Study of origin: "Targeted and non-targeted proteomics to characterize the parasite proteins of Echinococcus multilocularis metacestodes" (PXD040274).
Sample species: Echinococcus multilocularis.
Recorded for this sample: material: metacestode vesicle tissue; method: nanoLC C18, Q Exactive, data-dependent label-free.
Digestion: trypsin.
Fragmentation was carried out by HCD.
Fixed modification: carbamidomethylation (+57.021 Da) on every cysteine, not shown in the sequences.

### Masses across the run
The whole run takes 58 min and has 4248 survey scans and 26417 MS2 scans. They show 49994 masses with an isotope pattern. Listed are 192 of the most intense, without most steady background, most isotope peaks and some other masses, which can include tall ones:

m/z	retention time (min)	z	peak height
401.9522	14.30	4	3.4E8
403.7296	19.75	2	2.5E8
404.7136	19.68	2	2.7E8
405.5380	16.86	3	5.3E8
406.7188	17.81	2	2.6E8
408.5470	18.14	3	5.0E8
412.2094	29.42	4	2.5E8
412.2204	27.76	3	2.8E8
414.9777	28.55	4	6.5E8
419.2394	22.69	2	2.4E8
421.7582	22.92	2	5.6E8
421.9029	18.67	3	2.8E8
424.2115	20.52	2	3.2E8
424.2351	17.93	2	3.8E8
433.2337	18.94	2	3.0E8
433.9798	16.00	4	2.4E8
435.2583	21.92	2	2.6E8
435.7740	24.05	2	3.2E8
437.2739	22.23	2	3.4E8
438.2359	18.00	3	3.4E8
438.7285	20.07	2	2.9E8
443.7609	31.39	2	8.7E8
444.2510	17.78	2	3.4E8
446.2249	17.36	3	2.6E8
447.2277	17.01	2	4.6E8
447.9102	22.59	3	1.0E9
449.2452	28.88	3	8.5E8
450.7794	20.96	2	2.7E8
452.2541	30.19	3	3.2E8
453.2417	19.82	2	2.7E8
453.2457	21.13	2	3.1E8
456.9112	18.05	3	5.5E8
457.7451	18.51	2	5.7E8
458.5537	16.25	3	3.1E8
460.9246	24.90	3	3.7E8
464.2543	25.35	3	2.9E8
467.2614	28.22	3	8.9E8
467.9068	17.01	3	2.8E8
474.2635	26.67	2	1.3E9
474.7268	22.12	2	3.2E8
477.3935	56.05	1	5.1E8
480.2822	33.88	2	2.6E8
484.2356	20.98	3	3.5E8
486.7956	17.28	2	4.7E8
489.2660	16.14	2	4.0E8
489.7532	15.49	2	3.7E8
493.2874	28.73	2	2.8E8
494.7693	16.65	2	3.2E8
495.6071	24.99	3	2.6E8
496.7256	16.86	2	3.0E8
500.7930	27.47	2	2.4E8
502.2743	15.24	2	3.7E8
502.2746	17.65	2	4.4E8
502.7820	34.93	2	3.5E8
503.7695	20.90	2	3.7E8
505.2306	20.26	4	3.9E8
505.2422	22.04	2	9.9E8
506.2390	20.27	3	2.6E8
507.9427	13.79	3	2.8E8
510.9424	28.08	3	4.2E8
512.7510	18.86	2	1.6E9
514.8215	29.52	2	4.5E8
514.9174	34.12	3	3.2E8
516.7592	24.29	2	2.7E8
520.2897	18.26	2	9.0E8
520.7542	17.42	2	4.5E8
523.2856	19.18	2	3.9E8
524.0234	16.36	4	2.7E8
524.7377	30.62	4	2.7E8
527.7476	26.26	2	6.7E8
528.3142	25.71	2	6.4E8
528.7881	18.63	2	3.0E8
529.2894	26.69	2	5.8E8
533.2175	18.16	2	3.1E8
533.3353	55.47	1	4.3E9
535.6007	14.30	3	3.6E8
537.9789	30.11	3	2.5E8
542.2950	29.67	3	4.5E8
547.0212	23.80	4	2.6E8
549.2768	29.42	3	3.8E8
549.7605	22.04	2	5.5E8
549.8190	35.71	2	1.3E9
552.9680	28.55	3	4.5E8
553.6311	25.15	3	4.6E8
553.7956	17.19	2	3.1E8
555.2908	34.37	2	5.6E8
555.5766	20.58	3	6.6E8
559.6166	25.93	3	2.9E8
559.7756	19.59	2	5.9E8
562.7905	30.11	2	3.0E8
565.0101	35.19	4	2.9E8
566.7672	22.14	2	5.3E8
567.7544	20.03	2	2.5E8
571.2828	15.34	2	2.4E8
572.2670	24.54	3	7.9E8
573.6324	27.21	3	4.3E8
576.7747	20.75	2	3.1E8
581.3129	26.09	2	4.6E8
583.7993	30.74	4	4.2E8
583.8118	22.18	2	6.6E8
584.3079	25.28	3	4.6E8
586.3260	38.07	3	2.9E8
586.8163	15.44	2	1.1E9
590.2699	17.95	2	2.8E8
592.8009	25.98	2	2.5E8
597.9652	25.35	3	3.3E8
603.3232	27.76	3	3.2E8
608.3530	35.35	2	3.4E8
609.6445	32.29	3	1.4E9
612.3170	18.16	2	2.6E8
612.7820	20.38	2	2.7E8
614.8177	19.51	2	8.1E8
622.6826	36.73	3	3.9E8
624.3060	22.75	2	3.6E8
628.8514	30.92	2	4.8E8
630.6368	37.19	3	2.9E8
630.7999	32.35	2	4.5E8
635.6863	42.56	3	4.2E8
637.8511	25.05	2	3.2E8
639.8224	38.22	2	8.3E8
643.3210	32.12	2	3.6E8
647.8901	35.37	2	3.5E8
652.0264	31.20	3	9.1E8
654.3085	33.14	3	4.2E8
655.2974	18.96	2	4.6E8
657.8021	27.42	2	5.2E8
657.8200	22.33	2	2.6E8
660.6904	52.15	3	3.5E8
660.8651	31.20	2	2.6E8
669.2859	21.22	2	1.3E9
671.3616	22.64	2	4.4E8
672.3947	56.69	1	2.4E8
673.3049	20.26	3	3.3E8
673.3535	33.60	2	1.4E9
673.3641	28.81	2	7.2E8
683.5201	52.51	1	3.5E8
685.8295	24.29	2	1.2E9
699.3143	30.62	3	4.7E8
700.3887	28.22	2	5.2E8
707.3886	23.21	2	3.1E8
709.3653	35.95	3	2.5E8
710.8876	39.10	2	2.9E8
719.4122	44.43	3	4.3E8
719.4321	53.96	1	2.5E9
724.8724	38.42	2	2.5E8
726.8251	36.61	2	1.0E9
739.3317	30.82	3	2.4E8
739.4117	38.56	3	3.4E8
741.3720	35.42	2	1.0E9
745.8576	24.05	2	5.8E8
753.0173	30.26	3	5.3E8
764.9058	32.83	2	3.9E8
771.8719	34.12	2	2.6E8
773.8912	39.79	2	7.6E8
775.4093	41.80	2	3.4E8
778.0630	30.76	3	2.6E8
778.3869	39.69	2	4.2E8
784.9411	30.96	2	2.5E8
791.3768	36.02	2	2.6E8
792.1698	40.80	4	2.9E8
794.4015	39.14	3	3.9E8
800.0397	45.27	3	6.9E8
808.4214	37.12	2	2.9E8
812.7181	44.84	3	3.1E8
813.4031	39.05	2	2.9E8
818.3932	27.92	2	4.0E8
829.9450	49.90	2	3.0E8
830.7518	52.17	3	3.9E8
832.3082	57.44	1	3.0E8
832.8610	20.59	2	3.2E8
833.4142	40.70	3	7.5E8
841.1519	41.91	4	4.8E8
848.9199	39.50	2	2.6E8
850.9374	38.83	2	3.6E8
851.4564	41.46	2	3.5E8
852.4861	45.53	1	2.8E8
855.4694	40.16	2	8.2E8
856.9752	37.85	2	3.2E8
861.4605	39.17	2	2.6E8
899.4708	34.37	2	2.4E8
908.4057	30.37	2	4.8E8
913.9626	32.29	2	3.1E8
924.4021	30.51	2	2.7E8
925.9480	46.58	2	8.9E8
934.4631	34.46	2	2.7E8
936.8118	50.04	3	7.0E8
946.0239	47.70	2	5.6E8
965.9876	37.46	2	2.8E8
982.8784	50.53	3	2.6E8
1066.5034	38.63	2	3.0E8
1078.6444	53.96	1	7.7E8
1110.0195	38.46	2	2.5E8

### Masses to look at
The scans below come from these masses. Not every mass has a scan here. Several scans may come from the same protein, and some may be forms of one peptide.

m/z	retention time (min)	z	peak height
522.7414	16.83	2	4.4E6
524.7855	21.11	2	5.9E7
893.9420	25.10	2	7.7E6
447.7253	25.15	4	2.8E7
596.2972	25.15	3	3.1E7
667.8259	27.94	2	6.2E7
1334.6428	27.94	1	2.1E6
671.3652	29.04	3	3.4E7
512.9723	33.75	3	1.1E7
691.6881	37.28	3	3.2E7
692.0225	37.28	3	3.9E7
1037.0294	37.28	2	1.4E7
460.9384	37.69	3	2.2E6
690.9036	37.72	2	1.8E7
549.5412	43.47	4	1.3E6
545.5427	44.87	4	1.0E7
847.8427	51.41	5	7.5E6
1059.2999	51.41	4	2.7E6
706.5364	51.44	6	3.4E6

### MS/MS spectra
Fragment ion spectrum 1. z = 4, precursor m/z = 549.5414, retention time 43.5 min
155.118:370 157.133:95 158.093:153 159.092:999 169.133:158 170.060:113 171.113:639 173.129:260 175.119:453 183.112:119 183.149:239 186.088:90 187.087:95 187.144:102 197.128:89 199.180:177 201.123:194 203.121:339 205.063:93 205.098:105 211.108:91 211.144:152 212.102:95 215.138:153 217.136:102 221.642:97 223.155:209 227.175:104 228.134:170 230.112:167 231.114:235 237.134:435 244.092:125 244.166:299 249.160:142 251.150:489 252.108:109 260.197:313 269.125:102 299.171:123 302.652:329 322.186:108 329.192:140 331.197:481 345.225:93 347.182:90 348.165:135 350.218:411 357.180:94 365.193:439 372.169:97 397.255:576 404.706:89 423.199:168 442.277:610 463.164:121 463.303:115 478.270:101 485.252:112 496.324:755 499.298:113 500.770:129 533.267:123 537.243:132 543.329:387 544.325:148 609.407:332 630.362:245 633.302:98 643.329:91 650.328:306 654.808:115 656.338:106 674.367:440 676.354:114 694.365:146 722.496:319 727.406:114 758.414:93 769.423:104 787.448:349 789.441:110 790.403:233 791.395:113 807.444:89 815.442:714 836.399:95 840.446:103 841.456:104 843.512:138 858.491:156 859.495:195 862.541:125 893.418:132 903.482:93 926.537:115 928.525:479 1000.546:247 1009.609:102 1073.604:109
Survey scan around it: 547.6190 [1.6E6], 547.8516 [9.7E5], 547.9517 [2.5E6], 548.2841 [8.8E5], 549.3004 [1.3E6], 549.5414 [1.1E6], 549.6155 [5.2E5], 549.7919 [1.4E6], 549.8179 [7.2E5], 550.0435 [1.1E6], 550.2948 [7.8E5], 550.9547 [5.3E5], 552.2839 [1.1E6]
Candidates, best first:
  LNHLGDWGTQFGM[Oxidation]LIVHLK	99%
Protein: arginine--tRNA ligase (EmuJ_000348100, A0A068XVN0)
What each peak is: Imm-W = 159.09 | b(2)-NH3+ = 211.11 | b(2)+ = 228.13 | y(2)+ = 260.20 | b(3)-H2O+ = 347.18 | b(3)-NH3+ = 348.17 | internal IVH = 350.22 | b(3)+ = 365.19 | y(3)+ = 397.26 | internal HLGD = 423.20 | internal LIVH = 463.30 | b(4)+ = 478.27 | y(4)+ = 496.32 | y(5)+ = 609.41 | b(6)-NH3+ = 633.30 | b(6)+ = 650.33 | b(12)-H2O++ = 654.81 | y(6)+ = 722.50 | b(7)+ = 836.40 | b(8)+ = 893.42 | y(8)+ = 926.54 | y(9)+ = 1073.60

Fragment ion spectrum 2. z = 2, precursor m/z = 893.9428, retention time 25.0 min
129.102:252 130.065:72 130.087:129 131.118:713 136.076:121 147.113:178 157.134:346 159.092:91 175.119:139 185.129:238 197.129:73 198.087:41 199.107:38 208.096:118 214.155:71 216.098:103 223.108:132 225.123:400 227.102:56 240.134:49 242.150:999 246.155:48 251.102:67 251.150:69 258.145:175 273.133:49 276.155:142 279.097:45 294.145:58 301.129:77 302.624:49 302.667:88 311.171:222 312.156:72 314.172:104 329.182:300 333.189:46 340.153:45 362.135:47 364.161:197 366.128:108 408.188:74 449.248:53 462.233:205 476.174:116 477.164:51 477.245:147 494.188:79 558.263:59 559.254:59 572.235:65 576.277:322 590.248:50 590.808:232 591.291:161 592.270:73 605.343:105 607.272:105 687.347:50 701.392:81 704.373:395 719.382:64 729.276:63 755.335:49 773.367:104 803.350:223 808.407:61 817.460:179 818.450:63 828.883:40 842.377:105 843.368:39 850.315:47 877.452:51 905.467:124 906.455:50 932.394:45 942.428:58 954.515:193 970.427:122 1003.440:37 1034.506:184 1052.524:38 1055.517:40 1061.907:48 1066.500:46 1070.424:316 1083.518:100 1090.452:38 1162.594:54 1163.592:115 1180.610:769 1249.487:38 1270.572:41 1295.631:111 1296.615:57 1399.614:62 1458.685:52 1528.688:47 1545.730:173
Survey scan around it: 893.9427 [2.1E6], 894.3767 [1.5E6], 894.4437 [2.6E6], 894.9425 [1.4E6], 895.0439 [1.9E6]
Candidates, best first:
  LQSYDPEHIKNWEK	99%
Protein: arginine--tRNA ligase (EmuJ_000348100, A0A068XVN0)
What each peak is: y(1)-H2O+ = 129.10 | y(1)-NH3+ = 130.09 | Imm-Y = 136.08 | y(1)+ = 147.11 | Imm-W = 159.09 | internal QS-H2O = 198.09 | internal PE-CO = 199.11 | a(2)+ = 214.16 | internal QS = 216.10 | internal SY-CO = 223.11 | b(2)-NH3+ = 225.12 | internal PE = 227.10 | b(2)+ = 242.15 | internal SY = 251.10 | internal HI = 251.15 | y(2)-H2O+ = 258.15 | internal NW-CO = 273.13 | y(2)+ = 276.16 | internal YD = 279.10 | internal NW = 301.13 | b(3)-H2O+ = 311.17 | b(3)-NH3+ = 312.16 | b(3)+ = 329.18 | internal PEH = 364.16 | internal SYD = 366.13 | y(3)+ = 462.23 | internal PEHI = 477.25 | internal QSYD = 494.19 | y(4)-H2O+ = 558.26 | y(4)-NH3+ = 559.25 | y(4)+ = 576.28 | b(5)-NH3+ = 590.25 | y(9)++ = 590.81 | internal PEHIK = 605.34 | b(5)+ = 607.27 | y(5)-NH3+ = 687.35 | y(5)+ = 704.37 | internal PEHIKN = 719.38 | y(12)++ = 773.37 | y(6)+ = 817.46 | y(13)-NH3++ = 828.88 | a(8)+ = 942.43 | y(7)+ = 954.52 | b(8)+ = 970.43 | a(9)+ = 1055.52 | b(9)+ = 1083.52 | y(9)-H2O+ = 1162.59 | y(9)-NH3+ = 1163.59 | y(9)+ = 1180.61 | y(10)+ = 1295.63 | y(12)+ = 1545.73

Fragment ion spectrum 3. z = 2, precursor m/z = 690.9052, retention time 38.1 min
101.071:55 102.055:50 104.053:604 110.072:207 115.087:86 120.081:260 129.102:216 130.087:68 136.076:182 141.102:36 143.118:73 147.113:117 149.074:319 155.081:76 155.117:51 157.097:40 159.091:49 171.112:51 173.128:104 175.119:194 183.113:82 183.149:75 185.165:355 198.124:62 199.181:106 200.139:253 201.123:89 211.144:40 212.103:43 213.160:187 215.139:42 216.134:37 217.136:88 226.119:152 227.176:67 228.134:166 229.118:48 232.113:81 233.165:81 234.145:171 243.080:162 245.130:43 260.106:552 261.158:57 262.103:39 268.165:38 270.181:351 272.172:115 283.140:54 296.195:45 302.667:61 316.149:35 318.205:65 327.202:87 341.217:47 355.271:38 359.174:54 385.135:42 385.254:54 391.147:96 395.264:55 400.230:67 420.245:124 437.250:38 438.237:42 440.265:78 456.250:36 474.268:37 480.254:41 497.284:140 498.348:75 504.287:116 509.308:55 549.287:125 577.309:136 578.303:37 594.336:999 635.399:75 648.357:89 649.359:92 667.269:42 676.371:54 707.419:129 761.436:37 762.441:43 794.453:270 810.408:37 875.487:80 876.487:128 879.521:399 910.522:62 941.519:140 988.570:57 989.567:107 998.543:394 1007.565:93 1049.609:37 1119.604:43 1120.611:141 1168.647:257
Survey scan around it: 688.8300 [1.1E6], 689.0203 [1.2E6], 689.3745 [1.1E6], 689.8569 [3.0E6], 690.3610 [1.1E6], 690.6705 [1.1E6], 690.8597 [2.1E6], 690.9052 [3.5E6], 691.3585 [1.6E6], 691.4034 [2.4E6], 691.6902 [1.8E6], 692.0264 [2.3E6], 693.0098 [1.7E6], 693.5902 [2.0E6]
Candidates, best first:
  IVGLGFSLPPPQR	99%
Protein: arginine--tRNA ligase (EmuJ_000348100, A0A068XVN0)
What each peak is: Imm-Q = 101.07 | Imm-F = 120.08 | y(1)+ = 175.12 | a(2)+ = 185.17 | b(2)+ = 213.16 | internal GLG = 228.13 | b(3)+ = 270.18 | internal VGLG = 327.20 | y(3)+ = 400.23 | y(4)-NH3+ = 480.25 | y(4)+ = 497.28 | y(5)-NH3+ = 577.31 | y(5)+ = 594.34 | y(6)+ = 707.42 | y(7)+ = 794.45 | y(8)+ = 941.52 | y(9)+ = 998.54 | y(11)+ = 1168.65
Further peaks fit a co-eluting peptide: MQMLNLVESVSK, 2+, precursor 689.86. Ions: y(1)+ = 147.11 | y(2)+ = 234.15 | b(2)+ = 260.11 | b(3)+ = 391.15 | y(4)+ = 420.25 | y(5)+ = 549.29 | y(6)+ = 648.36 | y(7)+ = 761.44 | y(8)+ = 875.49 | y(9)+ = 988.57 | y(10)+ = 1119.60

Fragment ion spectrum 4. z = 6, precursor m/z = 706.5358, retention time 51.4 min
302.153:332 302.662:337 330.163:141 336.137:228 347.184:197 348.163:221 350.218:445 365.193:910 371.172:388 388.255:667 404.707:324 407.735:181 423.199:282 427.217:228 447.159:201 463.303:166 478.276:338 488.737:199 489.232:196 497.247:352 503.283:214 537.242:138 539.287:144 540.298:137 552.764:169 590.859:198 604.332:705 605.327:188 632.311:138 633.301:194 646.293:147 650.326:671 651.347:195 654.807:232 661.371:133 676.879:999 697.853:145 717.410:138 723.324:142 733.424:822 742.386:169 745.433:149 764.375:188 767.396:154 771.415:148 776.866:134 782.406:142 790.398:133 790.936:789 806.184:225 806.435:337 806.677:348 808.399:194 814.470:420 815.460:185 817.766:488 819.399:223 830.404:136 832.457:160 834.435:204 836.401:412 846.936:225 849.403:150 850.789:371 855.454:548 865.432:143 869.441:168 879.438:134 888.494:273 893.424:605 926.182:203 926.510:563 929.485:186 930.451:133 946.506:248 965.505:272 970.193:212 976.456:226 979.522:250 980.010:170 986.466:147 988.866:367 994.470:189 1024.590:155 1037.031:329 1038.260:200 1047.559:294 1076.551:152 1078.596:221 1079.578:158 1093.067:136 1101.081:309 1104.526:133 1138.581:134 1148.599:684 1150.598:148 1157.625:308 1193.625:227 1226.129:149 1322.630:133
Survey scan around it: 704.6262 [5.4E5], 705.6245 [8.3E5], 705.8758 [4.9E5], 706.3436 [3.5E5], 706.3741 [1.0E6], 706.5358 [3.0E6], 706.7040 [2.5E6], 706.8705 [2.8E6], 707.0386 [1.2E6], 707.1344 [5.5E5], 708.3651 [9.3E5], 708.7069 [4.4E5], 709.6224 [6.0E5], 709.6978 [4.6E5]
Candidates, best first:
  LNHLGDWGTQFGMLIVHLKDTFEDLGDRPLPITDLQK with an M+1 precursor	99%
Protein: arginine--tRNA ligase (EmuJ_000348100, A0A068XVN0)
What each peak is: internal GML = 302.15 | internal ITD = 330.16 | internal FGM = 336.14 | b(3)-H2O+ = 347.18 | b(3)-NH3+ = 348.16 | internal IVH = 350.22 | b(3)+ = 365.19 | y(3)+ = 388.26 | y(7)++ = 407.74 | internal HLGD = 423.20 | internal PITD = 427.22 | internal LIVH = 463.30 | b(4)+ = 478.28 | b(9)-H2O++ = 488.74 | b(9)-NH3++ = 489.23 | y(4)+ = 503.28 | b(10)-H2O++ = 552.76 | y(10)++ = 590.86 | y(5)+ = 604.33 | b(6)-H2O+ = 632.31 | b(6)-NH3+ = 633.30 | b(6)+ = 650.33 | b(12)-H2O++ = 654.81 | y(12)++ = 676.88 | y(6)+ = 717.41 | y(13)++ = 733.42 | b(14)-H2O++ = 776.87 | y(14)++ = 790.94 | y(7)+ = 814.47 | y(21)+++ = 817.77 | b(7)+ = 836.40 | y(15)-NH3++ = 846.94 | y(22)+++ = 850.79 | y(15)++ = 855.45 | a(8)+ = 865.43 | y(23)+++ = 888.49 | b(8)+ = 893.42 | y(24)+++ = 926.18 | y(24)+++ isotope = 926.51 | b(9)-H2O+ = 976.46 | y(17)++ = 979.52 | y(26)+++ = 988.87 | b(9)+ = 994.47 | y(9)+ = 1024.59 | y(18)++ = 1037.03 | y(19)++ = 1101.08 | b(10)-H2O+ = 1104.53 | b(20)++ = 1138.58 | y(20)-H2O++ = 1148.60 | y(20)++ = 1157.63 | y(21)++ = 1226.13

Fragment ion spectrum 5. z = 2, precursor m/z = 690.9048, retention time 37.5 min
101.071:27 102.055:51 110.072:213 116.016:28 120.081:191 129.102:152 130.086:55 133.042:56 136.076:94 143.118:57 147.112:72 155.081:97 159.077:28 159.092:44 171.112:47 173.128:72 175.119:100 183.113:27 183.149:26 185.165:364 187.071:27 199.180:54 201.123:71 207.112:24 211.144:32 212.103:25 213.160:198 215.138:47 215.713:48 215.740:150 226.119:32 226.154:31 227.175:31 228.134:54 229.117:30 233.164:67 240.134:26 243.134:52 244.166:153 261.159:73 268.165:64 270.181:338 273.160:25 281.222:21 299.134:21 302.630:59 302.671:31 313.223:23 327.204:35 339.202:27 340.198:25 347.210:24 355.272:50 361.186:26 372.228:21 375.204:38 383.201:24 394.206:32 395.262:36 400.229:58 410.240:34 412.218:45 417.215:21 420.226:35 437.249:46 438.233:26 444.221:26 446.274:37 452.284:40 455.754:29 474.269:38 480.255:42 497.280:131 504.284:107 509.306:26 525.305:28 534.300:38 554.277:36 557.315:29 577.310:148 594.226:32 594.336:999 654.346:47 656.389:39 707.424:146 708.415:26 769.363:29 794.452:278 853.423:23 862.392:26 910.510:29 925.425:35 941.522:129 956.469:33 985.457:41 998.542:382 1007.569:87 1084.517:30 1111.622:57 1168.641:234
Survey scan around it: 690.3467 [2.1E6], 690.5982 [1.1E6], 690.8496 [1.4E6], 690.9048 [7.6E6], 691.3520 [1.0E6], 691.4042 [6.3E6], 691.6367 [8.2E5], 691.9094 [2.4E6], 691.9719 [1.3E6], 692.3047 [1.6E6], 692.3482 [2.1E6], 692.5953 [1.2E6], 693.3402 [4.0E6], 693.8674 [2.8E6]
The same precursor as scan 3. Shared peaks include that scan's y(3)+, y(4)+, y(5)+, y(6)+, y(7)+, y(8)+, y(9)+ and y(11)+.
Candidates, best first:
  IVGLGFSLPPPQR	99%
Protein: arginine--tRNA ligase (EmuJ_000348100, A0A068XVN0)
What each peak is: Imm-Q = 101.07 | Imm-F = 120.08 | internal GL-CO = 143.12 | internal GL = 171.11 | internal SL-CO = 173.13 | y(1)+ = 175.12 | internal SL-H2O = 183.11 | internal LP-CO = 183.15 | a(2)+ = 185.17 | internal SL = 201.12 | internal LP = 211.14 | b(2)+ = 213.16 | internal PQ = 226.12 | internal GLG = 228.13 | b(3)+ = 270.18 | internal VGLG = 327.20 | internal GLGF = 375.20 | y(3)-NH3+ = 383.20 | y(3)+ = 400.23 | internal PPPQ = 420.23 | y(4)-NH3+ = 480.26 | y(4)+ = 497.28 | y(5)-NH3+ = 577.31 | y(5)+ = 594.34 | y(6)+ = 707.42 | y(7)+ = 794.45 | y(8)+ = 941.52 | y(9)+ = 998.54 | y(10)+ = 1111.62 | y(11)+ = 1168.64

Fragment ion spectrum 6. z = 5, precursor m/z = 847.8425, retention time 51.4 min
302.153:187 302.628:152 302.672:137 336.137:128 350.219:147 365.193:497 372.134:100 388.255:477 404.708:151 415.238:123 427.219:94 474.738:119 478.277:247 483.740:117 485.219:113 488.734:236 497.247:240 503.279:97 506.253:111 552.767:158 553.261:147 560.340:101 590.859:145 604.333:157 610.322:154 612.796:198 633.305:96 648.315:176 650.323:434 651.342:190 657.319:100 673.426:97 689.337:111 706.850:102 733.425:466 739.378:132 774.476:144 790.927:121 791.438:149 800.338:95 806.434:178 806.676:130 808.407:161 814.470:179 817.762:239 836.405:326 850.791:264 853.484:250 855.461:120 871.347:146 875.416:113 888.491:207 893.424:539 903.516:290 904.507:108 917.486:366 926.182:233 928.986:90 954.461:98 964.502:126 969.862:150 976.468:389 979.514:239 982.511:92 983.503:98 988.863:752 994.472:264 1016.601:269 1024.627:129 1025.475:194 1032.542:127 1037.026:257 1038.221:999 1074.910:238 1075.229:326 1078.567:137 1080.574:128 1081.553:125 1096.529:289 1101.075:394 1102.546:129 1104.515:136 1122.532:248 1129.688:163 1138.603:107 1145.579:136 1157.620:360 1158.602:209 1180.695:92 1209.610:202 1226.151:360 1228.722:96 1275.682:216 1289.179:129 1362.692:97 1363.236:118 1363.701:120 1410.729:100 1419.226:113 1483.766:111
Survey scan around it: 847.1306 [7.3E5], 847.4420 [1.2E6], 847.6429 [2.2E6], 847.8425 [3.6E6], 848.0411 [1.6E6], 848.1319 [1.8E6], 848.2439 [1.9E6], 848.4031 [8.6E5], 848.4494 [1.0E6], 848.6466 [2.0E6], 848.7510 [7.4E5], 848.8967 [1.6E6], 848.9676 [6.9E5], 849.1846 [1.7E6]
Candidates, best first:
  LNHLGDWGTQFGMLIVHLKDTFEDLGDRPLPITDLQK with an M+2 precursor	99%
Protein: arginine--tRNA ligase (EmuJ_000348100, A0A068XVN0)
What each peak is: internal GML = 302.15 | y(5)++ = 302.67 | internal FGM = 336.14 | internal IVH = 350.22 | b(3)+ = 365.19 | y(3)+ = 388.26 | internal GMLI = 415.24 | internal PITD = 427.22 | b(4)+ = 478.28 | b(9)-H2O++ = 488.73 | y(4)+ = 503.28 | b(10)-H2O++ = 552.77 | b(10)-NH3++ = 553.26 | y(10)++ = 590.86 | y(5)+ = 604.33 | b(6)-NH3+ = 633.31 | b(6)+ = 650.32 | y(13)++ = 733.43 | y(14)++ = 790.93 | a(7)+ = 808.41 | y(7)+ = 814.47 | y(21)+++ = 817.76 | b(7)+ = 836.41 | y(22)+++ = 850.79 | y(15)++ = 855.46 | b(8)-H2O+ = 875.42 | y(23)+++ = 888.49 | b(8)+ = 893.42 | y(24)+++ = 926.18 | y(16)++ = 928.99 | y(25)+++ = 969.86 | b(9)-H2O+ = 976.47 | y(17)++ = 979.51 | y(26)+++ = 988.86 | b(9)+ = 994.47 | y(18)++ = 1037.03 | y(28)+++ = 1080.57 | y(19)++ = 1101.08 | b(10)-H2O+ = 1104.52 | b(10)+ = 1122.53 | b(20)++ = 1138.60 | y(20)++ = 1157.62 | y(10)+ = 1180.70 | y(21)++ = 1226.15 | y(22)++ = 1275.68

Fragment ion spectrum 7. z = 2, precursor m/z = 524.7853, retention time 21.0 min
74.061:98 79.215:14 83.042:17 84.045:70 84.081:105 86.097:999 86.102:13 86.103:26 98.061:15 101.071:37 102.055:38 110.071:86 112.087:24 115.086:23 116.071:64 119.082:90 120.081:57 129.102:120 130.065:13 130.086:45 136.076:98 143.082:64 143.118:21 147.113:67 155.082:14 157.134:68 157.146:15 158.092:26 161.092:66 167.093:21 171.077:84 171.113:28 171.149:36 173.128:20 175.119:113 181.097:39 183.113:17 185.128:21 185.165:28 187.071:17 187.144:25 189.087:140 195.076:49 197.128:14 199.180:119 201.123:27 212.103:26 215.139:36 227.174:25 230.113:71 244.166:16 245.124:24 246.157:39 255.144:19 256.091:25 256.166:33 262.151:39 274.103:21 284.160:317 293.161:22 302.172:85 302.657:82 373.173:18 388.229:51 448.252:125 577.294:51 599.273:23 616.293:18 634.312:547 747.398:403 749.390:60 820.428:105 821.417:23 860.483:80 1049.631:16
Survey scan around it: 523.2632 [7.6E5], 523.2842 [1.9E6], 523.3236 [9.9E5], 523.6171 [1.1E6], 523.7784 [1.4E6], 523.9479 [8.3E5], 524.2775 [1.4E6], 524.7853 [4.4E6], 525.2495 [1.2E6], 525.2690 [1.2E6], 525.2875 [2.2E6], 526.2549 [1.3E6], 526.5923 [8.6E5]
Candidates, best first:
  STIIGESVSR	99%
Protein: arginine--tRNA ligase (EmuJ_000348100, A0A068XVN0)
What each peak is: Imm-T = 74.06 | Imm-E-H2O = 84.05 | Imm-L/I = 86.10 | Imm-E = 102.06 | Imm-R-NH3 = 112.09 | internal IG-CO = 143.12 | y(1)-NH3+ = 158.09 | a(2)+ = 161.09 | b(2)-H2O+ = 171.08 | internal IG = 171.11 | y(1)+ = 175.12 | internal GE = 187.07 | internal TI-CO = 187.14 | b(2)+ = 189.09 | internal TI-H2O = 197.13 | internal II-CO = 199.18 | internal TI = 215.14 | internal II = 227.17 | y(2)-NH3+ = 245.12 | internal GES-H2O = 256.09 | y(2)+ = 262.15 | internal GES = 274.10 | b(3)-H2O+ = 284.16 | b(3)+ = 302.17 | internal GESV = 373.17 | y(4)+ = 448.25 | y(5)+ = 577.29 | y(6)+ = 634.31 | y(7)+ = 747.40 | y(8)+ = 860.48

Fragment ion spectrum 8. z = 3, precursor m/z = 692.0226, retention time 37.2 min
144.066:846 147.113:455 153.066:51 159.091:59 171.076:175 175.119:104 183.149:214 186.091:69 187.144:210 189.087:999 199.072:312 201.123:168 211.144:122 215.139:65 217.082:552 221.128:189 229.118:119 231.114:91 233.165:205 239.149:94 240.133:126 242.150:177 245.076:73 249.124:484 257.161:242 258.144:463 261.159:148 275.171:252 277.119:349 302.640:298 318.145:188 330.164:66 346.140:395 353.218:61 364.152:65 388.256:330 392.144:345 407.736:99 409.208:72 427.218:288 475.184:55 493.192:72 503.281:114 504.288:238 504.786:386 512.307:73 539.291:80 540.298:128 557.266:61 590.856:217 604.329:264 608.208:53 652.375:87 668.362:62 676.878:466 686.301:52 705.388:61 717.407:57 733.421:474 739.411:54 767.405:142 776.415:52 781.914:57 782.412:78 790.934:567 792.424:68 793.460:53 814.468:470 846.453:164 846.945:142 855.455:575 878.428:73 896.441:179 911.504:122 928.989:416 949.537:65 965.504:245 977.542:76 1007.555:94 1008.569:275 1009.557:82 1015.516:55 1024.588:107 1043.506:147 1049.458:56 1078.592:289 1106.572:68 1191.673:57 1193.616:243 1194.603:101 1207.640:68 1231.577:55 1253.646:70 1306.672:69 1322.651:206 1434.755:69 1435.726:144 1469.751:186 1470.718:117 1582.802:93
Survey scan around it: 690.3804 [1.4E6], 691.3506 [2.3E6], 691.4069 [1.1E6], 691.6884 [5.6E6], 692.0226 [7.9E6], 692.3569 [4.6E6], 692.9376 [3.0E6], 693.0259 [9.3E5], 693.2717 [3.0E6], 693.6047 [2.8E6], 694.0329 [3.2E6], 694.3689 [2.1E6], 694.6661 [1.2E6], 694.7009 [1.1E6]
Candidates, best first:
  DTFEDLGDRPLPITDLQK with an M+1 precursor	99%
Protein: arginine--tRNA ligase (EmuJ_000348100, A0A068XVN0)
What each peak is: y(1)+ = 147.11 | internal PL-CO = 183.15 | internal IT-CO = 187.14 | a(2)+ = 189.09 | b(2)-H2O+ = 199.07 | internal DL-CO = 201.12 | internal PL = 211.14 | internal IT = 215.14 | b(2)+ = 217.08 | internal TF-CO = 221.13 | internal DL = 229.12 | internal TF-H2O = 231.11 | internal LQ = 242.15 | internal ED = 245.08 | internal TF = 249.12 | y(2)-H2O+ = 257.16 | y(2)-NH3+ = 258.14 | y(2)+ = 275.17 | internal FE = 277.12 | internal ITD = 330.16 | b(3)-H2O+ = 346.14 | b(3)+ = 364.15 | y(3)+ = 388.26 | internal FED = 392.14 | y(7)++ = 407.74 | internal PITD = 427.22 | b(4)-H2O+ = 475.18 | b(4)+ = 493.19 | y(4)+ = 503.28 | y(9)-NH3++ = 504.29 | y(9)-NH3++ isotope = 504.79 | internal PITDL = 540.30 | y(10)++ = 590.86 | y(5)+ = 604.33 | y(12)-NH3++ = 668.36 | y(12)++ = 676.88 | y(6)+ = 717.41 | y(13)++ = 733.42 | y(14)++ = 790.93 | y(7)+ = 814.47 | y(15)-H2O++ = 846.45 | y(15)-NH3++ = 846.95 | y(15)++ = 855.46 | y(16)++ = 928.99 | b(9)+ = 1049.46

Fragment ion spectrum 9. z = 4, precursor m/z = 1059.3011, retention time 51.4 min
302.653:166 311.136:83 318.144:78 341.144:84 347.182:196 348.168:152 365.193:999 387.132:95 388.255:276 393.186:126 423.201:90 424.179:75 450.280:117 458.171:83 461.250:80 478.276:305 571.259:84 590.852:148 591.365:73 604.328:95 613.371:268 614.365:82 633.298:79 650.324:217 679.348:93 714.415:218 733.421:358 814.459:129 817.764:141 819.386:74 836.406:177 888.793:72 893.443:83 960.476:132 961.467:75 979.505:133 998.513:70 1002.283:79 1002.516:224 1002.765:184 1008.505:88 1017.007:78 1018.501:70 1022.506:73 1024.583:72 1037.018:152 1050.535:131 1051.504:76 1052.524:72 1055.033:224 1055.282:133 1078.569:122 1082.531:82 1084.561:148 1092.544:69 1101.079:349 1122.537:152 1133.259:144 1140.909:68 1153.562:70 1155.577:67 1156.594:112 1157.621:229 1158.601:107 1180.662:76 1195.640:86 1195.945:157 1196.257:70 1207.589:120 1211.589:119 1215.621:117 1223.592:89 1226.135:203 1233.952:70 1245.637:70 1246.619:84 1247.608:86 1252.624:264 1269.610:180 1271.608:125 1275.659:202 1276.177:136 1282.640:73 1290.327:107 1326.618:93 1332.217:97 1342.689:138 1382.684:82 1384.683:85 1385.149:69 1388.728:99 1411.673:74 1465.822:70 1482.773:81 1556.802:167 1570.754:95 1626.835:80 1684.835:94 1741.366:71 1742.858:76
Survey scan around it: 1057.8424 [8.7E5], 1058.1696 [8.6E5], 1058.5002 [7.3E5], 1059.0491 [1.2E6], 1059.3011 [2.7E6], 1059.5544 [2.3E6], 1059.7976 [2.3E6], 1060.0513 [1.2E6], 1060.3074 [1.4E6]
Candidates, best first:
  LNHLGDWGTQFGMLIVHLKDTFEDLGDRPLPITDLQK with an M+1 precursor	99%
Protein: arginine--tRNA ligase (EmuJ_000348100, A0A068XVN0)
What each peak is: b(3)-H2O+ = 347.18 | b(3)-NH3+ = 348.17 | b(3)+ = 365.19 | y(3)+ = 388.26 | a(4)+ = 450.28 | b(4)-NH3+ = 461.25 | b(4)+ = 478.28 | y(10)++ = 590.85 | y(5)+ = 604.33 | b(6)-NH3+ = 633.30 | b(6)+ = 650.32 | y(13)++ = 733.42 | y(7)+ = 814.46 | y(21)+++ = 817.76 | b(7)-NH3+ = 819.39 | b(7)+ = 836.41 | b(8)+ = 893.44 | b(17)++ = 960.48 | y(17)++ = 979.51 | b(18)-NH3++ = 1008.51 | b(18)++ = 1017.01 | b(27)+++ = 1018.50 | y(18)++ = 1037.02 | y(19)-NH3++ = 1092.54 | y(19)++ = 1101.08 | b(10)+ = 1122.54 | y(30)+++ = 1133.26 | y(20)++ = 1157.62 | y(21)++ = 1226.14 | y(33)+++ = 1252.62 | b(11)+ = 1269.61 | y(22)++ = 1275.66 | b(34)+++ = 1282.64 | y(34)+++ = 1290.33 | b(12)+ = 1326.62 | y(23)++ = 1332.22 | b(24)++ = 1384.68 | y(13)+ = 1465.82 | y(26)++ = 1482.77 | b(14)+ = 1570.75

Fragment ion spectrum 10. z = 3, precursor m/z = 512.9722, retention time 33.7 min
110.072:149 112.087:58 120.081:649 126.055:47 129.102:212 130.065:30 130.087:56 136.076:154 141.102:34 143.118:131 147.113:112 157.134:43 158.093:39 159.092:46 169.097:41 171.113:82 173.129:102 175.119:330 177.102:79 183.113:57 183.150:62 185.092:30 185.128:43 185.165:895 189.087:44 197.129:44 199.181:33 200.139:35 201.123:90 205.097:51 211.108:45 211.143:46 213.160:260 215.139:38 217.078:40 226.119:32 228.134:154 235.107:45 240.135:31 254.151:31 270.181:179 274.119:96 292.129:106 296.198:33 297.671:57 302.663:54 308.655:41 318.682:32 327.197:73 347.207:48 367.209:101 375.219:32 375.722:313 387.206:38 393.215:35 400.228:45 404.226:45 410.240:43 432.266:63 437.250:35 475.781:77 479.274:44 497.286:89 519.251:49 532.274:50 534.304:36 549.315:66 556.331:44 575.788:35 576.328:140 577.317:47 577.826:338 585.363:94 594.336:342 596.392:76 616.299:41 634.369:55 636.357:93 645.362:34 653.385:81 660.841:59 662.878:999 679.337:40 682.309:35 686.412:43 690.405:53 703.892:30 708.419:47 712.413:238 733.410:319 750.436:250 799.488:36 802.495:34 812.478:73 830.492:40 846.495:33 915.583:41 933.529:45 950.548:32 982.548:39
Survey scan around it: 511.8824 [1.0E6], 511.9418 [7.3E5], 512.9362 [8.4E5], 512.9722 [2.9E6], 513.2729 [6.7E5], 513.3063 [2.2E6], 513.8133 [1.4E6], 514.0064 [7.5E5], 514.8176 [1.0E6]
Compared with scan 3, this peptide measures about 156.10 Da heavier. The peaks in common include scan 3's b(2)+, b(3)+ and y(1)+. Moved by the same mass: scan 3's y(3)+ to 556.33 (y(4)+ here), y(4)+ to 653.39 (y(5)+ here), y(5)+ to 750.44 (y(6)+ here), y(7)+ to 950.55 (y(8)+ here).
Candidates, best first:
  IVGLGFSLPPPQRR	99%
Protein: arginine--tRNA ligase (EmuJ_000348100, A0A068XVN0)
What each peak is: Imm-R-NH3 = 112.09 | Imm-F = 120.08 | internal GL-CO = 143.12 | y(1)-NH3+ = 158.09 | internal GL = 171.11 | internal SL-CO = 173.13 | y(1)+ = 175.12 | internal GF-CO = 177.10 | internal SL-H2O = 183.11 | internal LP-CO = 183.15 | a(2)+ = 185.17 | internal SL = 201.12 | internal GF = 205.10 | internal LP = 211.14 | b(2)+ = 213.16 | internal PQ = 226.12 | internal GLG = 228.13 | internal FS = 235.11 | b(3)+ = 270.18 | internal GFS-H2O = 274.12 | internal GFS = 292.13 | y(5)-NH3++ = 318.68 | y(5)++ = 327.20 | y(6)-NH3++ = 367.21 | y(6)++ = 375.72 | y(7)++ = 432.27 | y(8)++ = 475.78 | internal PPQR = 479.27 | y(9)++ = 549.32 | y(4)+ = 556.33 | internal PPPQR = 576.33 | y(10)++ = 577.83 | y(11)++ = 634.37 | y(5)-NH3+ = 636.36 | y(5)+ = 653.39 | y(12)++ = 662.88 | y(13)-NH3++ = 703.89 | y(13)++ = 712.41 | y(6)-NH3+ = 733.41 | y(6)+ = 750.44 | y(7)-NH3+ = 846.50 | y(8)-NH3+ = 933.53 | y(8)+ = 950.55

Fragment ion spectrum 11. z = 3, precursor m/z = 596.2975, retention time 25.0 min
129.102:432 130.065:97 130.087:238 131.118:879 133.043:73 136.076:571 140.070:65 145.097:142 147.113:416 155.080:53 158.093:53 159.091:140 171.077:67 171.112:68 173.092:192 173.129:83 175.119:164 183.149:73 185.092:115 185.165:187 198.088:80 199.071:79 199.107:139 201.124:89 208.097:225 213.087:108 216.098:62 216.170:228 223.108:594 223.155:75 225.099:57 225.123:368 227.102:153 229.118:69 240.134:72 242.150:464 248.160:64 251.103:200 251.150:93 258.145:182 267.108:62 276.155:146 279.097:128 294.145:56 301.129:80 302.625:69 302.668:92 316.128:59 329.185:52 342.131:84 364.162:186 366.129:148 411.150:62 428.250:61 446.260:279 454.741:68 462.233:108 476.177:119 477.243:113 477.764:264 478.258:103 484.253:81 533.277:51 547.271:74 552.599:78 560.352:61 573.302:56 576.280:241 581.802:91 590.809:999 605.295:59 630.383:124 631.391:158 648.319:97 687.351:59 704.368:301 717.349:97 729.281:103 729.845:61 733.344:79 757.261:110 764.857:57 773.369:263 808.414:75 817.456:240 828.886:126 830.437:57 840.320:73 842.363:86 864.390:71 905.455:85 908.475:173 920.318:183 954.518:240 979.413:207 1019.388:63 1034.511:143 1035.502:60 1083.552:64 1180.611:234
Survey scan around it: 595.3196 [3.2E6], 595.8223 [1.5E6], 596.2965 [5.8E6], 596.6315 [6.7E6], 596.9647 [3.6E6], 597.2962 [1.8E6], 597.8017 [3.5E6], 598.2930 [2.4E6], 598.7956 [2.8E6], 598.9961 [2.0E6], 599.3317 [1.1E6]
The same neutral mass as scan 2, in a different charge state and at about the same time. The peaks in common include that scan's y(3)+, y(4)+, y(5)+, y(6)+, y(7)+, y(9)+, y(9)++ and y(12)++.
Candidates, best first:
  LQSYDPEHIKNWEK	99%
Protein: arginine--tRNA ligase (EmuJ_000348100, A0A068XVN0)
What each peak is: y(1)-H2O+ = 129.10 | y(1)-NH3+ = 130.09 | Imm-Y = 136.08 | y(1)+ = 147.11 | Imm-W = 159.09 | internal DP-CO = 185.09 | internal QS-H2O = 198.09 | internal PE-CO = 199.11 | internal DP = 213.09 | internal QS = 216.10 | y(3)-NH3++ = 223.11 | internal HI-CO = 223.16 | b(2)-NH3+ = 225.12 | internal PE = 227.10 | b(2)+ = 242.15 | internal SY = 251.10 | internal HI = 251.15 | y(2)-H2O+ = 258.15 | internal EH = 267.11 | y(2)+ = 276.16 | internal YD = 279.10 | internal NW = 301.13 | internal WE = 316.13 | b(3)+ = 329.19 | internal DPE = 342.13 | internal PEH = 364.16 | internal SYD = 366.13 | y(3)+ = 462.23 | internal PEHI = 477.24 | y(7)++ = 477.76 | y(8)-H2O++ = 533.28 | y(4)+ = 576.28 | y(9)-H2O++ = 581.80 | y(9)++ = 590.81 | y(10)++ = 648.32 | y(5)-NH3+ = 687.35 | y(5)+ = 704.37 | y(11)++ = 729.85 | y(12)-NH3++ = 764.86 | y(12)++ = 773.37 | y(6)+ = 817.46 | y(13)-NH3++ = 828.89 | y(7)+ = 954.52 | y(8)+ = 1083.55 | y(9)+ = 1180.61

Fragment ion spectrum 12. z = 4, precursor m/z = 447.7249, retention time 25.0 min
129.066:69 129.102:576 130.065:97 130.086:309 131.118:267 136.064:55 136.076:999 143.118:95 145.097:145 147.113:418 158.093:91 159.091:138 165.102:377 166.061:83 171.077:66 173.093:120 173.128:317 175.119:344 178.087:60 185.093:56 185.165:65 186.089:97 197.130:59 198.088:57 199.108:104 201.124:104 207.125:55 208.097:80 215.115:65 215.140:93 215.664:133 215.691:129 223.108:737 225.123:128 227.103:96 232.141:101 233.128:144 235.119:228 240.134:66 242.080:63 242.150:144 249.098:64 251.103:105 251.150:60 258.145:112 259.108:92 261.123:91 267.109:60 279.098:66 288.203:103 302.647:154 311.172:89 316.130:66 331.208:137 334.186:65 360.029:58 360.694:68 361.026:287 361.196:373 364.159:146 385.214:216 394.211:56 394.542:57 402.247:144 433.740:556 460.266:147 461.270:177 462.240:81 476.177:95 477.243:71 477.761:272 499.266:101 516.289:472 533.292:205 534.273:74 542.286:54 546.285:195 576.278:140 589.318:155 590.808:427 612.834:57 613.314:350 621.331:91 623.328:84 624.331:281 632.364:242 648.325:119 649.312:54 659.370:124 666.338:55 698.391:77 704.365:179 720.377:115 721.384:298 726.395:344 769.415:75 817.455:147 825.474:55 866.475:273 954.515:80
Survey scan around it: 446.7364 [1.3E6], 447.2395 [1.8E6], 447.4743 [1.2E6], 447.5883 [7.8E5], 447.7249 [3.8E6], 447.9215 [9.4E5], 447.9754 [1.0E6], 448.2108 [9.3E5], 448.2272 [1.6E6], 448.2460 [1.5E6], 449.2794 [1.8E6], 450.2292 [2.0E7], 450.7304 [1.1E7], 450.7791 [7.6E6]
Candidates, best first:
  LQSYDPEHIKNWEK with an M+1 precursor	99%
Protein: arginine--tRNA ligase (EmuJ_000348100, A0A068XVN0)
What each peak is: y(1)-H2O+ = 129.10 | y(1)-NH3+ = 130.09 | Imm-Y = 136.08 | y(1)+ = 147.11 | Imm-W = 159.09 | y(3)-NH3++ = 223.11 | b(2)-NH3+ = 225.12 | b(2)+ = 242.15 | y(2)-H2O+ = 258.15 | b(3)-H2O+ = 311.17 | internal PEH = 364.16 | y(9)+++ = 394.21 | y(9)+++ isotope = 394.54 | y(3)+ = 462.24 | internal PEHI = 477.24 | y(7)++ = 477.76 | y(8)++ = 542.29 | y(4)+ = 576.28 | y(9)++ = 590.81 | y(10)++ = 648.33 | y(5)+ = 704.37 | y(6)+ = 817.46 | y(7)+ = 954.52

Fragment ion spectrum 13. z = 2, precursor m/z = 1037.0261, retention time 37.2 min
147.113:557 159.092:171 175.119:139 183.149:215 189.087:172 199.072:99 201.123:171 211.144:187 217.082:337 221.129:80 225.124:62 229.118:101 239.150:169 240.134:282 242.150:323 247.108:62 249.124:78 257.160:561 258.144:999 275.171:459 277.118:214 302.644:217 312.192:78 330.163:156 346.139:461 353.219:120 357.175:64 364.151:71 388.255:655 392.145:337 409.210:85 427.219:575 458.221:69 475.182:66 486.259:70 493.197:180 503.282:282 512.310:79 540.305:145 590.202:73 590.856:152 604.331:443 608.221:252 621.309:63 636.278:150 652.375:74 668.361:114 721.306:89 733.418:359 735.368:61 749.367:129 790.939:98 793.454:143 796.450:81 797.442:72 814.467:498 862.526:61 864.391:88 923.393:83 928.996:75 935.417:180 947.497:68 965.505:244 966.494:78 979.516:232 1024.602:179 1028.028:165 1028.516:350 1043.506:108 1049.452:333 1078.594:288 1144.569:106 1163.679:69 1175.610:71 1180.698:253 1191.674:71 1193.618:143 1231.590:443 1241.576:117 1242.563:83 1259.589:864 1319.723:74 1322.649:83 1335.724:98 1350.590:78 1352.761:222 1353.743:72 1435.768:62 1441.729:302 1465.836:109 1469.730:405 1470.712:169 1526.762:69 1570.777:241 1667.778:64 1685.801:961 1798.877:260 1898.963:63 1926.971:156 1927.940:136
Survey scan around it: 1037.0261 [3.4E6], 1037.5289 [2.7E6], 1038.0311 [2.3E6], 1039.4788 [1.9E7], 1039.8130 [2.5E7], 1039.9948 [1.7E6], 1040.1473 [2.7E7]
Candidates, best first:
  DTFEDLGDRPLPITDLQK	99%
Protein: arginine--tRNA ligase (EmuJ_000348100, A0A068XVN0)
What each peak is: y(1)+ = 147.11 | internal PL-CO = 183.15 | a(2)+ = 189.09 | b(2)-H2O+ = 199.07 | internal DL-CO = 201.12 | internal PL = 211.14 | b(2)+ = 217.08 | internal TF-CO = 221.13 | internal DL = 229.12 | internal LQ = 242.15 | internal TF = 249.12 | y(2)-H2O+ = 257.16 | y(2)-NH3+ = 258.14 | y(2)+ = 275.17 | internal FE = 277.12 | internal PIT = 312.19 | internal ITD = 330.16 | b(3)-H2O+ = 346.14 | internal DLQ = 357.18 | b(3)+ = 364.15 | y(3)+ = 388.26 | internal FED = 392.15 | internal PITD = 427.22 | b(4)-H2O+ = 475.18 | y(4)-NH3+ = 486.26 | b(4)+ = 493.20 | y(4)+ = 503.28 | internal PITDL = 540.31 | y(10)++ = 590.86 | y(5)+ = 604.33 | b(5)+ = 608.22 | y(12)-NH3++ = 668.36 | b(6)+ = 721.31 | y(13)++ = 733.42 | b(13)++ = 735.37 | y(14)++ = 790.94 | y(7)-H2O+ = 796.45 | y(7)-NH3+ = 797.44 | y(7)+ = 814.47 | y(16)++ = 929.00 | y(17)++ = 979.52 | y(9)+ = 1024.60 | precursor-H2O++ = 1028.03 | precursor-NH3++ = 1028.52 | b(9)+ = 1049.45 | y(10)-NH3+ = 1163.68 | y(10)+ = 1180.70 | a(11)+ = 1231.59 | b(11)-H2O+ = 1241.58 | b(11)-NH3+ = 1242.56 | b(11)+ = 1259.59 | y(12)-NH3+ = 1335.72 | y(12)+ = 1352.76 | a(13)+ = 1441.73 | y(13)+ = 1465.84 | b(13)+ = 1469.73 | b(14)+ = 1570.78 | b(15)-H2O+ = 1667.78 | b(15)+ = 1685.80 | b(16)+ = 1798.88

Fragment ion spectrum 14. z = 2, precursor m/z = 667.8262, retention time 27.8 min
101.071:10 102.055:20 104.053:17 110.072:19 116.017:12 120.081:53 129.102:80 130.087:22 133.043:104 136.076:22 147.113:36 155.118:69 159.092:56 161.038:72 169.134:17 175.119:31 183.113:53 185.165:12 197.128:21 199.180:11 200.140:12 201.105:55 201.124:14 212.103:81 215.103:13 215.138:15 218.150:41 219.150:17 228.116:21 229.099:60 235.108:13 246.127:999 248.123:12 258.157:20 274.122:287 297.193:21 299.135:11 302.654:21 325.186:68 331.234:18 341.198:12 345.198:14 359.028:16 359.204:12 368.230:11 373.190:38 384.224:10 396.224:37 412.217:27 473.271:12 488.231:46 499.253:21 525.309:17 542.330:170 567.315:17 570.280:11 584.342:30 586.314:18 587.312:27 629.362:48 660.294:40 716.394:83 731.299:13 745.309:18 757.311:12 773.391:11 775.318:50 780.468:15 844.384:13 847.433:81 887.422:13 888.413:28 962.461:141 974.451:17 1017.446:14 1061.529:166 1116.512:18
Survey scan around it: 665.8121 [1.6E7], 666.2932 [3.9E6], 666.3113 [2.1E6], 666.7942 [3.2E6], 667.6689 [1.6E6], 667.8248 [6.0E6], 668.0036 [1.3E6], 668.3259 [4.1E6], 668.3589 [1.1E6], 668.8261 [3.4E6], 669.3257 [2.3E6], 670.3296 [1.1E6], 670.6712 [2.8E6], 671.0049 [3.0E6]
Candidates, best first:
  CIVDMSSPNIAK	99%
Protein: arginine--tRNA ligase (EmuJ_000348100, A0A068XVN0)
What each peak is: Imm-M = 104.05 | y(1)-H2O+ = 129.10 | y(1)-NH3+ = 130.09 | a(1)+ = 133.04 | y(1)+ = 147.11 | y(2)-H2O+ = 200.14 | y(2)-NH3+ = 201.12 | internal PN = 212.10 | internal VD = 215.10 | y(2)+ = 218.15 | a(2)+ = 246.13 | b(2)+ = 274.12 | internal SPN = 299.14 | internal PNI = 325.19 | y(3)+ = 331.23 | a(3)+ = 345.20 | b(3)+ = 373.19 | internal PNIA = 396.22 | internal SPNI = 412.22 | y(5)+ = 542.33 | y(6)+ = 629.36 | y(7)+ = 716.39 | b(7)-H2O+ = 775.32 | y(8)+ = 847.43 | y(9)+ = 962.46 | y(10)+ = 1061.53

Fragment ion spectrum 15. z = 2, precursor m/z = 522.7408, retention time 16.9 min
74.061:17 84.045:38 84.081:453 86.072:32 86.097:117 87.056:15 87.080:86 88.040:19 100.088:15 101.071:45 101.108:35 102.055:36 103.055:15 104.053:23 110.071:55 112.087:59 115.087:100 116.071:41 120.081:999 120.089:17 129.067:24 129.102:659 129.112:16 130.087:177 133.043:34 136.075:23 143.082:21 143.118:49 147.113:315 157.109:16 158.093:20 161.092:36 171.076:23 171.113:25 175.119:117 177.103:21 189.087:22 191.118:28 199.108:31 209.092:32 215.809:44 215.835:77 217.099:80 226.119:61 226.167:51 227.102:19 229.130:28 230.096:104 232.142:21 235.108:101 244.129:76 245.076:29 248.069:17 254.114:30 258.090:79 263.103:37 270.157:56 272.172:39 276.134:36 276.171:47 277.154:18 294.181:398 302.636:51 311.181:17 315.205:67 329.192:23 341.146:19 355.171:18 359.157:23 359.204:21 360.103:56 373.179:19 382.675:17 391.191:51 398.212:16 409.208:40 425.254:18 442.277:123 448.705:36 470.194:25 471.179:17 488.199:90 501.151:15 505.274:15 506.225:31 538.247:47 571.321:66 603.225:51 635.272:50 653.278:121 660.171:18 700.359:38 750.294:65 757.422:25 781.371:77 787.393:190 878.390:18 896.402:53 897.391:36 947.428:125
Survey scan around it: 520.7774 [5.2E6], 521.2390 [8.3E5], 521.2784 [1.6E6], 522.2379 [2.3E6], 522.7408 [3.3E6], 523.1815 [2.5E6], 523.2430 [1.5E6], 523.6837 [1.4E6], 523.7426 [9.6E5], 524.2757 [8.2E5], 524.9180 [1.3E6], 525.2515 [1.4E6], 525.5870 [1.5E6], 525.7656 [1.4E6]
Candidates, best first:
  FDKDEDFK with an M+1 precursor	99%
Protein: arginine--tRNA ligase (EmuJ_000348100, A0A068XVN0)
What each peak is: Imm-E-H2O = 84.05 | Imm-K-NH3 = 84.08 | Imm-D = 88.04 | Imm-K = 101.11 | Imm-E = 102.06 | Imm-F = 120.08 | y(1)-H2O+ = 129.10 | y(1)-NH3+ = 130.09 | y(1)+ = 147.11 | a(2)+ = 235.11 | b(2)+ = 263.10 | y(2)-H2O+ = 276.17 | y(2)-NH3+ = 277.15 | y(2)+ = 294.18 | internal DKD = 359.16 | internal DED = 360.10 | y(6)-NH3++ = 382.68 | y(3)+ = 409.21 | y(7)++ = 448.71 | internal DKDE = 488.20 | b(4)+ = 506.23 | y(4)+ = 538.25 | b(5)+ = 635.27 | y(5)+ = 653.28 | b(6)+ = 750.29 | y(6)+ = 781.37 | y(7)-H2O+ = 878.39 | y(7)+ = 896.40

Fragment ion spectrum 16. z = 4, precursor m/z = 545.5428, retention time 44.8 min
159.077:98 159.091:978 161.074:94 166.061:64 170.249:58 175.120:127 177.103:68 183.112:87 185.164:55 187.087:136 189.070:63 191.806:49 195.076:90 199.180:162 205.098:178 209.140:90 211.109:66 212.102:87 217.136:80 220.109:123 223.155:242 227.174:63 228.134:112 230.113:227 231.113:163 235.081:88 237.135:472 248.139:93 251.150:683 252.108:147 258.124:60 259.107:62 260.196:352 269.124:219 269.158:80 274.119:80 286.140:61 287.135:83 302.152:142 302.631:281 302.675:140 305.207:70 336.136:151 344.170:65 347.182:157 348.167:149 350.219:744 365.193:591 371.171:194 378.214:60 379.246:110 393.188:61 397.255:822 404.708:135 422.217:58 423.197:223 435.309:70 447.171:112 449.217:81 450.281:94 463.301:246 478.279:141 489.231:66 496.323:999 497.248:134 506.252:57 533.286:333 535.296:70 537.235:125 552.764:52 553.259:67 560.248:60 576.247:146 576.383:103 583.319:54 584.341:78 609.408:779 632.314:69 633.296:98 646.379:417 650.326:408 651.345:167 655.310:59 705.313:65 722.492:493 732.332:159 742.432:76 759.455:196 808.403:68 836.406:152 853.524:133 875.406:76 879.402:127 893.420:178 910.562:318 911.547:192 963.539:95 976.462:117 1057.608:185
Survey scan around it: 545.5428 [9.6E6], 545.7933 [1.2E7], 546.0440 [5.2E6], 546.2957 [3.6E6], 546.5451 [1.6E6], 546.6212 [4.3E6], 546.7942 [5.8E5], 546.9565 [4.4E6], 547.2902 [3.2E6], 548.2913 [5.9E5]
Compared with scan 1, the neutral mass is about 15.99 Da lighter. The peaks in common include scan 1's b(6)+, b(7)+, b(8)+, y(2)+, y(3)+, y(4)+, y(5)+ and y(6)+. Shifted by that mass: scan 1's y(8)+ to 910.56.
Candidates, best first:
  LNHLGDWGTQFGMLIVHLK	99%
Protein: arginine--tRNA ligase (EmuJ_000348100, A0A068XVN0)
What each peak is: internal GT = 159.08 | Imm-W = 159.09 | internal GM-CO = 161.07 | internal FG-CO = 177.10 | internal GM = 189.07 | internal LI-CO = 199.18 | internal FG = 205.10 | internal VH-CO = 209.14 | b(2)-NH3+ = 211.11 | internal TQ-H2O = 212.10 | internal HL-CO = 223.16 | internal LI = 227.17 | b(2)+ = 228.13 | internal TQ = 230.11 | internal VH = 237.14 | internal HL = 251.15 | internal NH = 252.11 | y(2)+ = 260.20 | internal GTQ-H2O = 269.12 | internal LGD = 286.14 | internal GTQ = 287.14 | internal GML = 302.15 | y(5)++ = 305.21 | internal FGM = 336.14 | b(3)-H2O+ = 347.18 | b(3)-NH3+ = 348.17 | internal IVH = 350.22 | b(3)+ = 365.19 | y(3)-H2O+ = 379.25 | y(3)+ = 397.26 | internal NHLG = 422.22 | internal HLGD = 423.20 | a(4)+ = 450.28 | internal LIVH = 463.30 | b(4)+ = 478.28 | b(9)-NH3++ = 489.23 | y(4)+ = 496.32 | b(5)+ = 535.30 | b(10)-H2O++ = 552.76 | b(10)-NH3++ = 553.26 | y(5)+ = 609.41 | b(6)-H2O+ = 632.31 | b(6)-NH3+ = 633.30 | b(6)+ = 650.33 | y(17)+++ = 651.35 | y(6)+ = 722.49 | b(7)+ = 836.41 | y(7)+ = 853.52 | b(8)+ = 893.42 | y(8)+ = 910.56 | b(9)-H2O+ = 976.46

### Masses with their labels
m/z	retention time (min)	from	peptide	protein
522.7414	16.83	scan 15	FDKDEDFK with an M+1 precursor	arginine--tRNA ligase (A0A068XVN0)
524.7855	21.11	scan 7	STIIGESVSR	arginine--tRNA ligase (A0A068XVN0)
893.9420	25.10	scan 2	LQSYDPEHIKNWEK	arginine--tRNA ligase (A0A068XVN0)
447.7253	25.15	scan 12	LQSYDPEHIKNWEK with an M+1 precursor	arginine--tRNA ligase (A0A068XVN0)
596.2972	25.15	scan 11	LQSYDPEHIKNWEK	arginine--tRNA ligase (A0A068XVN0)
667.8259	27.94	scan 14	CIVDMSSPNIAK	arginine--tRNA ligase (A0A068XVN0)
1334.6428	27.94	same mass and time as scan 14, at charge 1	CIVDMSSPNIAK	arginine--tRNA ligase (A0A068XVN0)
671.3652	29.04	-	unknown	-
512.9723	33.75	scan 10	IVGLGFSLPPPQRR	arginine--tRNA ligase (A0A068XVN0)
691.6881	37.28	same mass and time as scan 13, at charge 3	DTFEDLGDRPLPITDLQK	arginine--tRNA ligase (A0A068XVN0)
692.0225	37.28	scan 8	DTFEDLGDRPLPITDLQK with an M+1 precursor	arginine--tRNA ligase (A0A068XVN0)
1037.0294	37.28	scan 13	DTFEDLGDRPLPITDLQK	arginine--tRNA ligase (A0A068XVN0)
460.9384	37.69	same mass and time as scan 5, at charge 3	IVGLGFSLPPPQR	arginine--tRNA ligase (A0A068XVN0)
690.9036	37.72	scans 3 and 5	IVGLGFSLPPPQR	arginine--tRNA ligase (A0A068XVN0)
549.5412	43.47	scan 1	LNHLGDWGTQFGM[Oxidation]LIVHLK	arginine--tRNA ligase (A0A068XVN0)
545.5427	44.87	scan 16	LNHLGDWGTQFGMLIVHLK	arginine--tRNA ligase (A0A068XVN0)
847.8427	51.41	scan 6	LNHLGDWGTQFGMLIVHLKDTFEDLGDRPLPITDLQK with an M+2 precursor	arginine--tRNA ligase (A0A068XVN0)
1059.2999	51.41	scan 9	LNHLGDWGTQFGMLIVHLKDTFEDLGDRPLPITDLQK with an M+1 precursor	arginine--tRNA ligase (A0A068XVN0)
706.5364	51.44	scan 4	LNHLGDWGTQFGMLIVHLKDTFEDLGDRPLPITDLQK with an M+1 precursor	arginine--tRNA ligase (A0A068XVN0)

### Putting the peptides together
- Scans 1, 2, 3, 4, 5, 6, 7, 8, 9, 10, 11, 12, 13, 14, 15 and 16: 9 peptides of arginine--tRNA ligase (EmuJ_000348100, A0A068XVN0). These scans cover residues 179-192, 195-206, 215-224, 236-272, 281-288 and 298-311 of its 660 residues.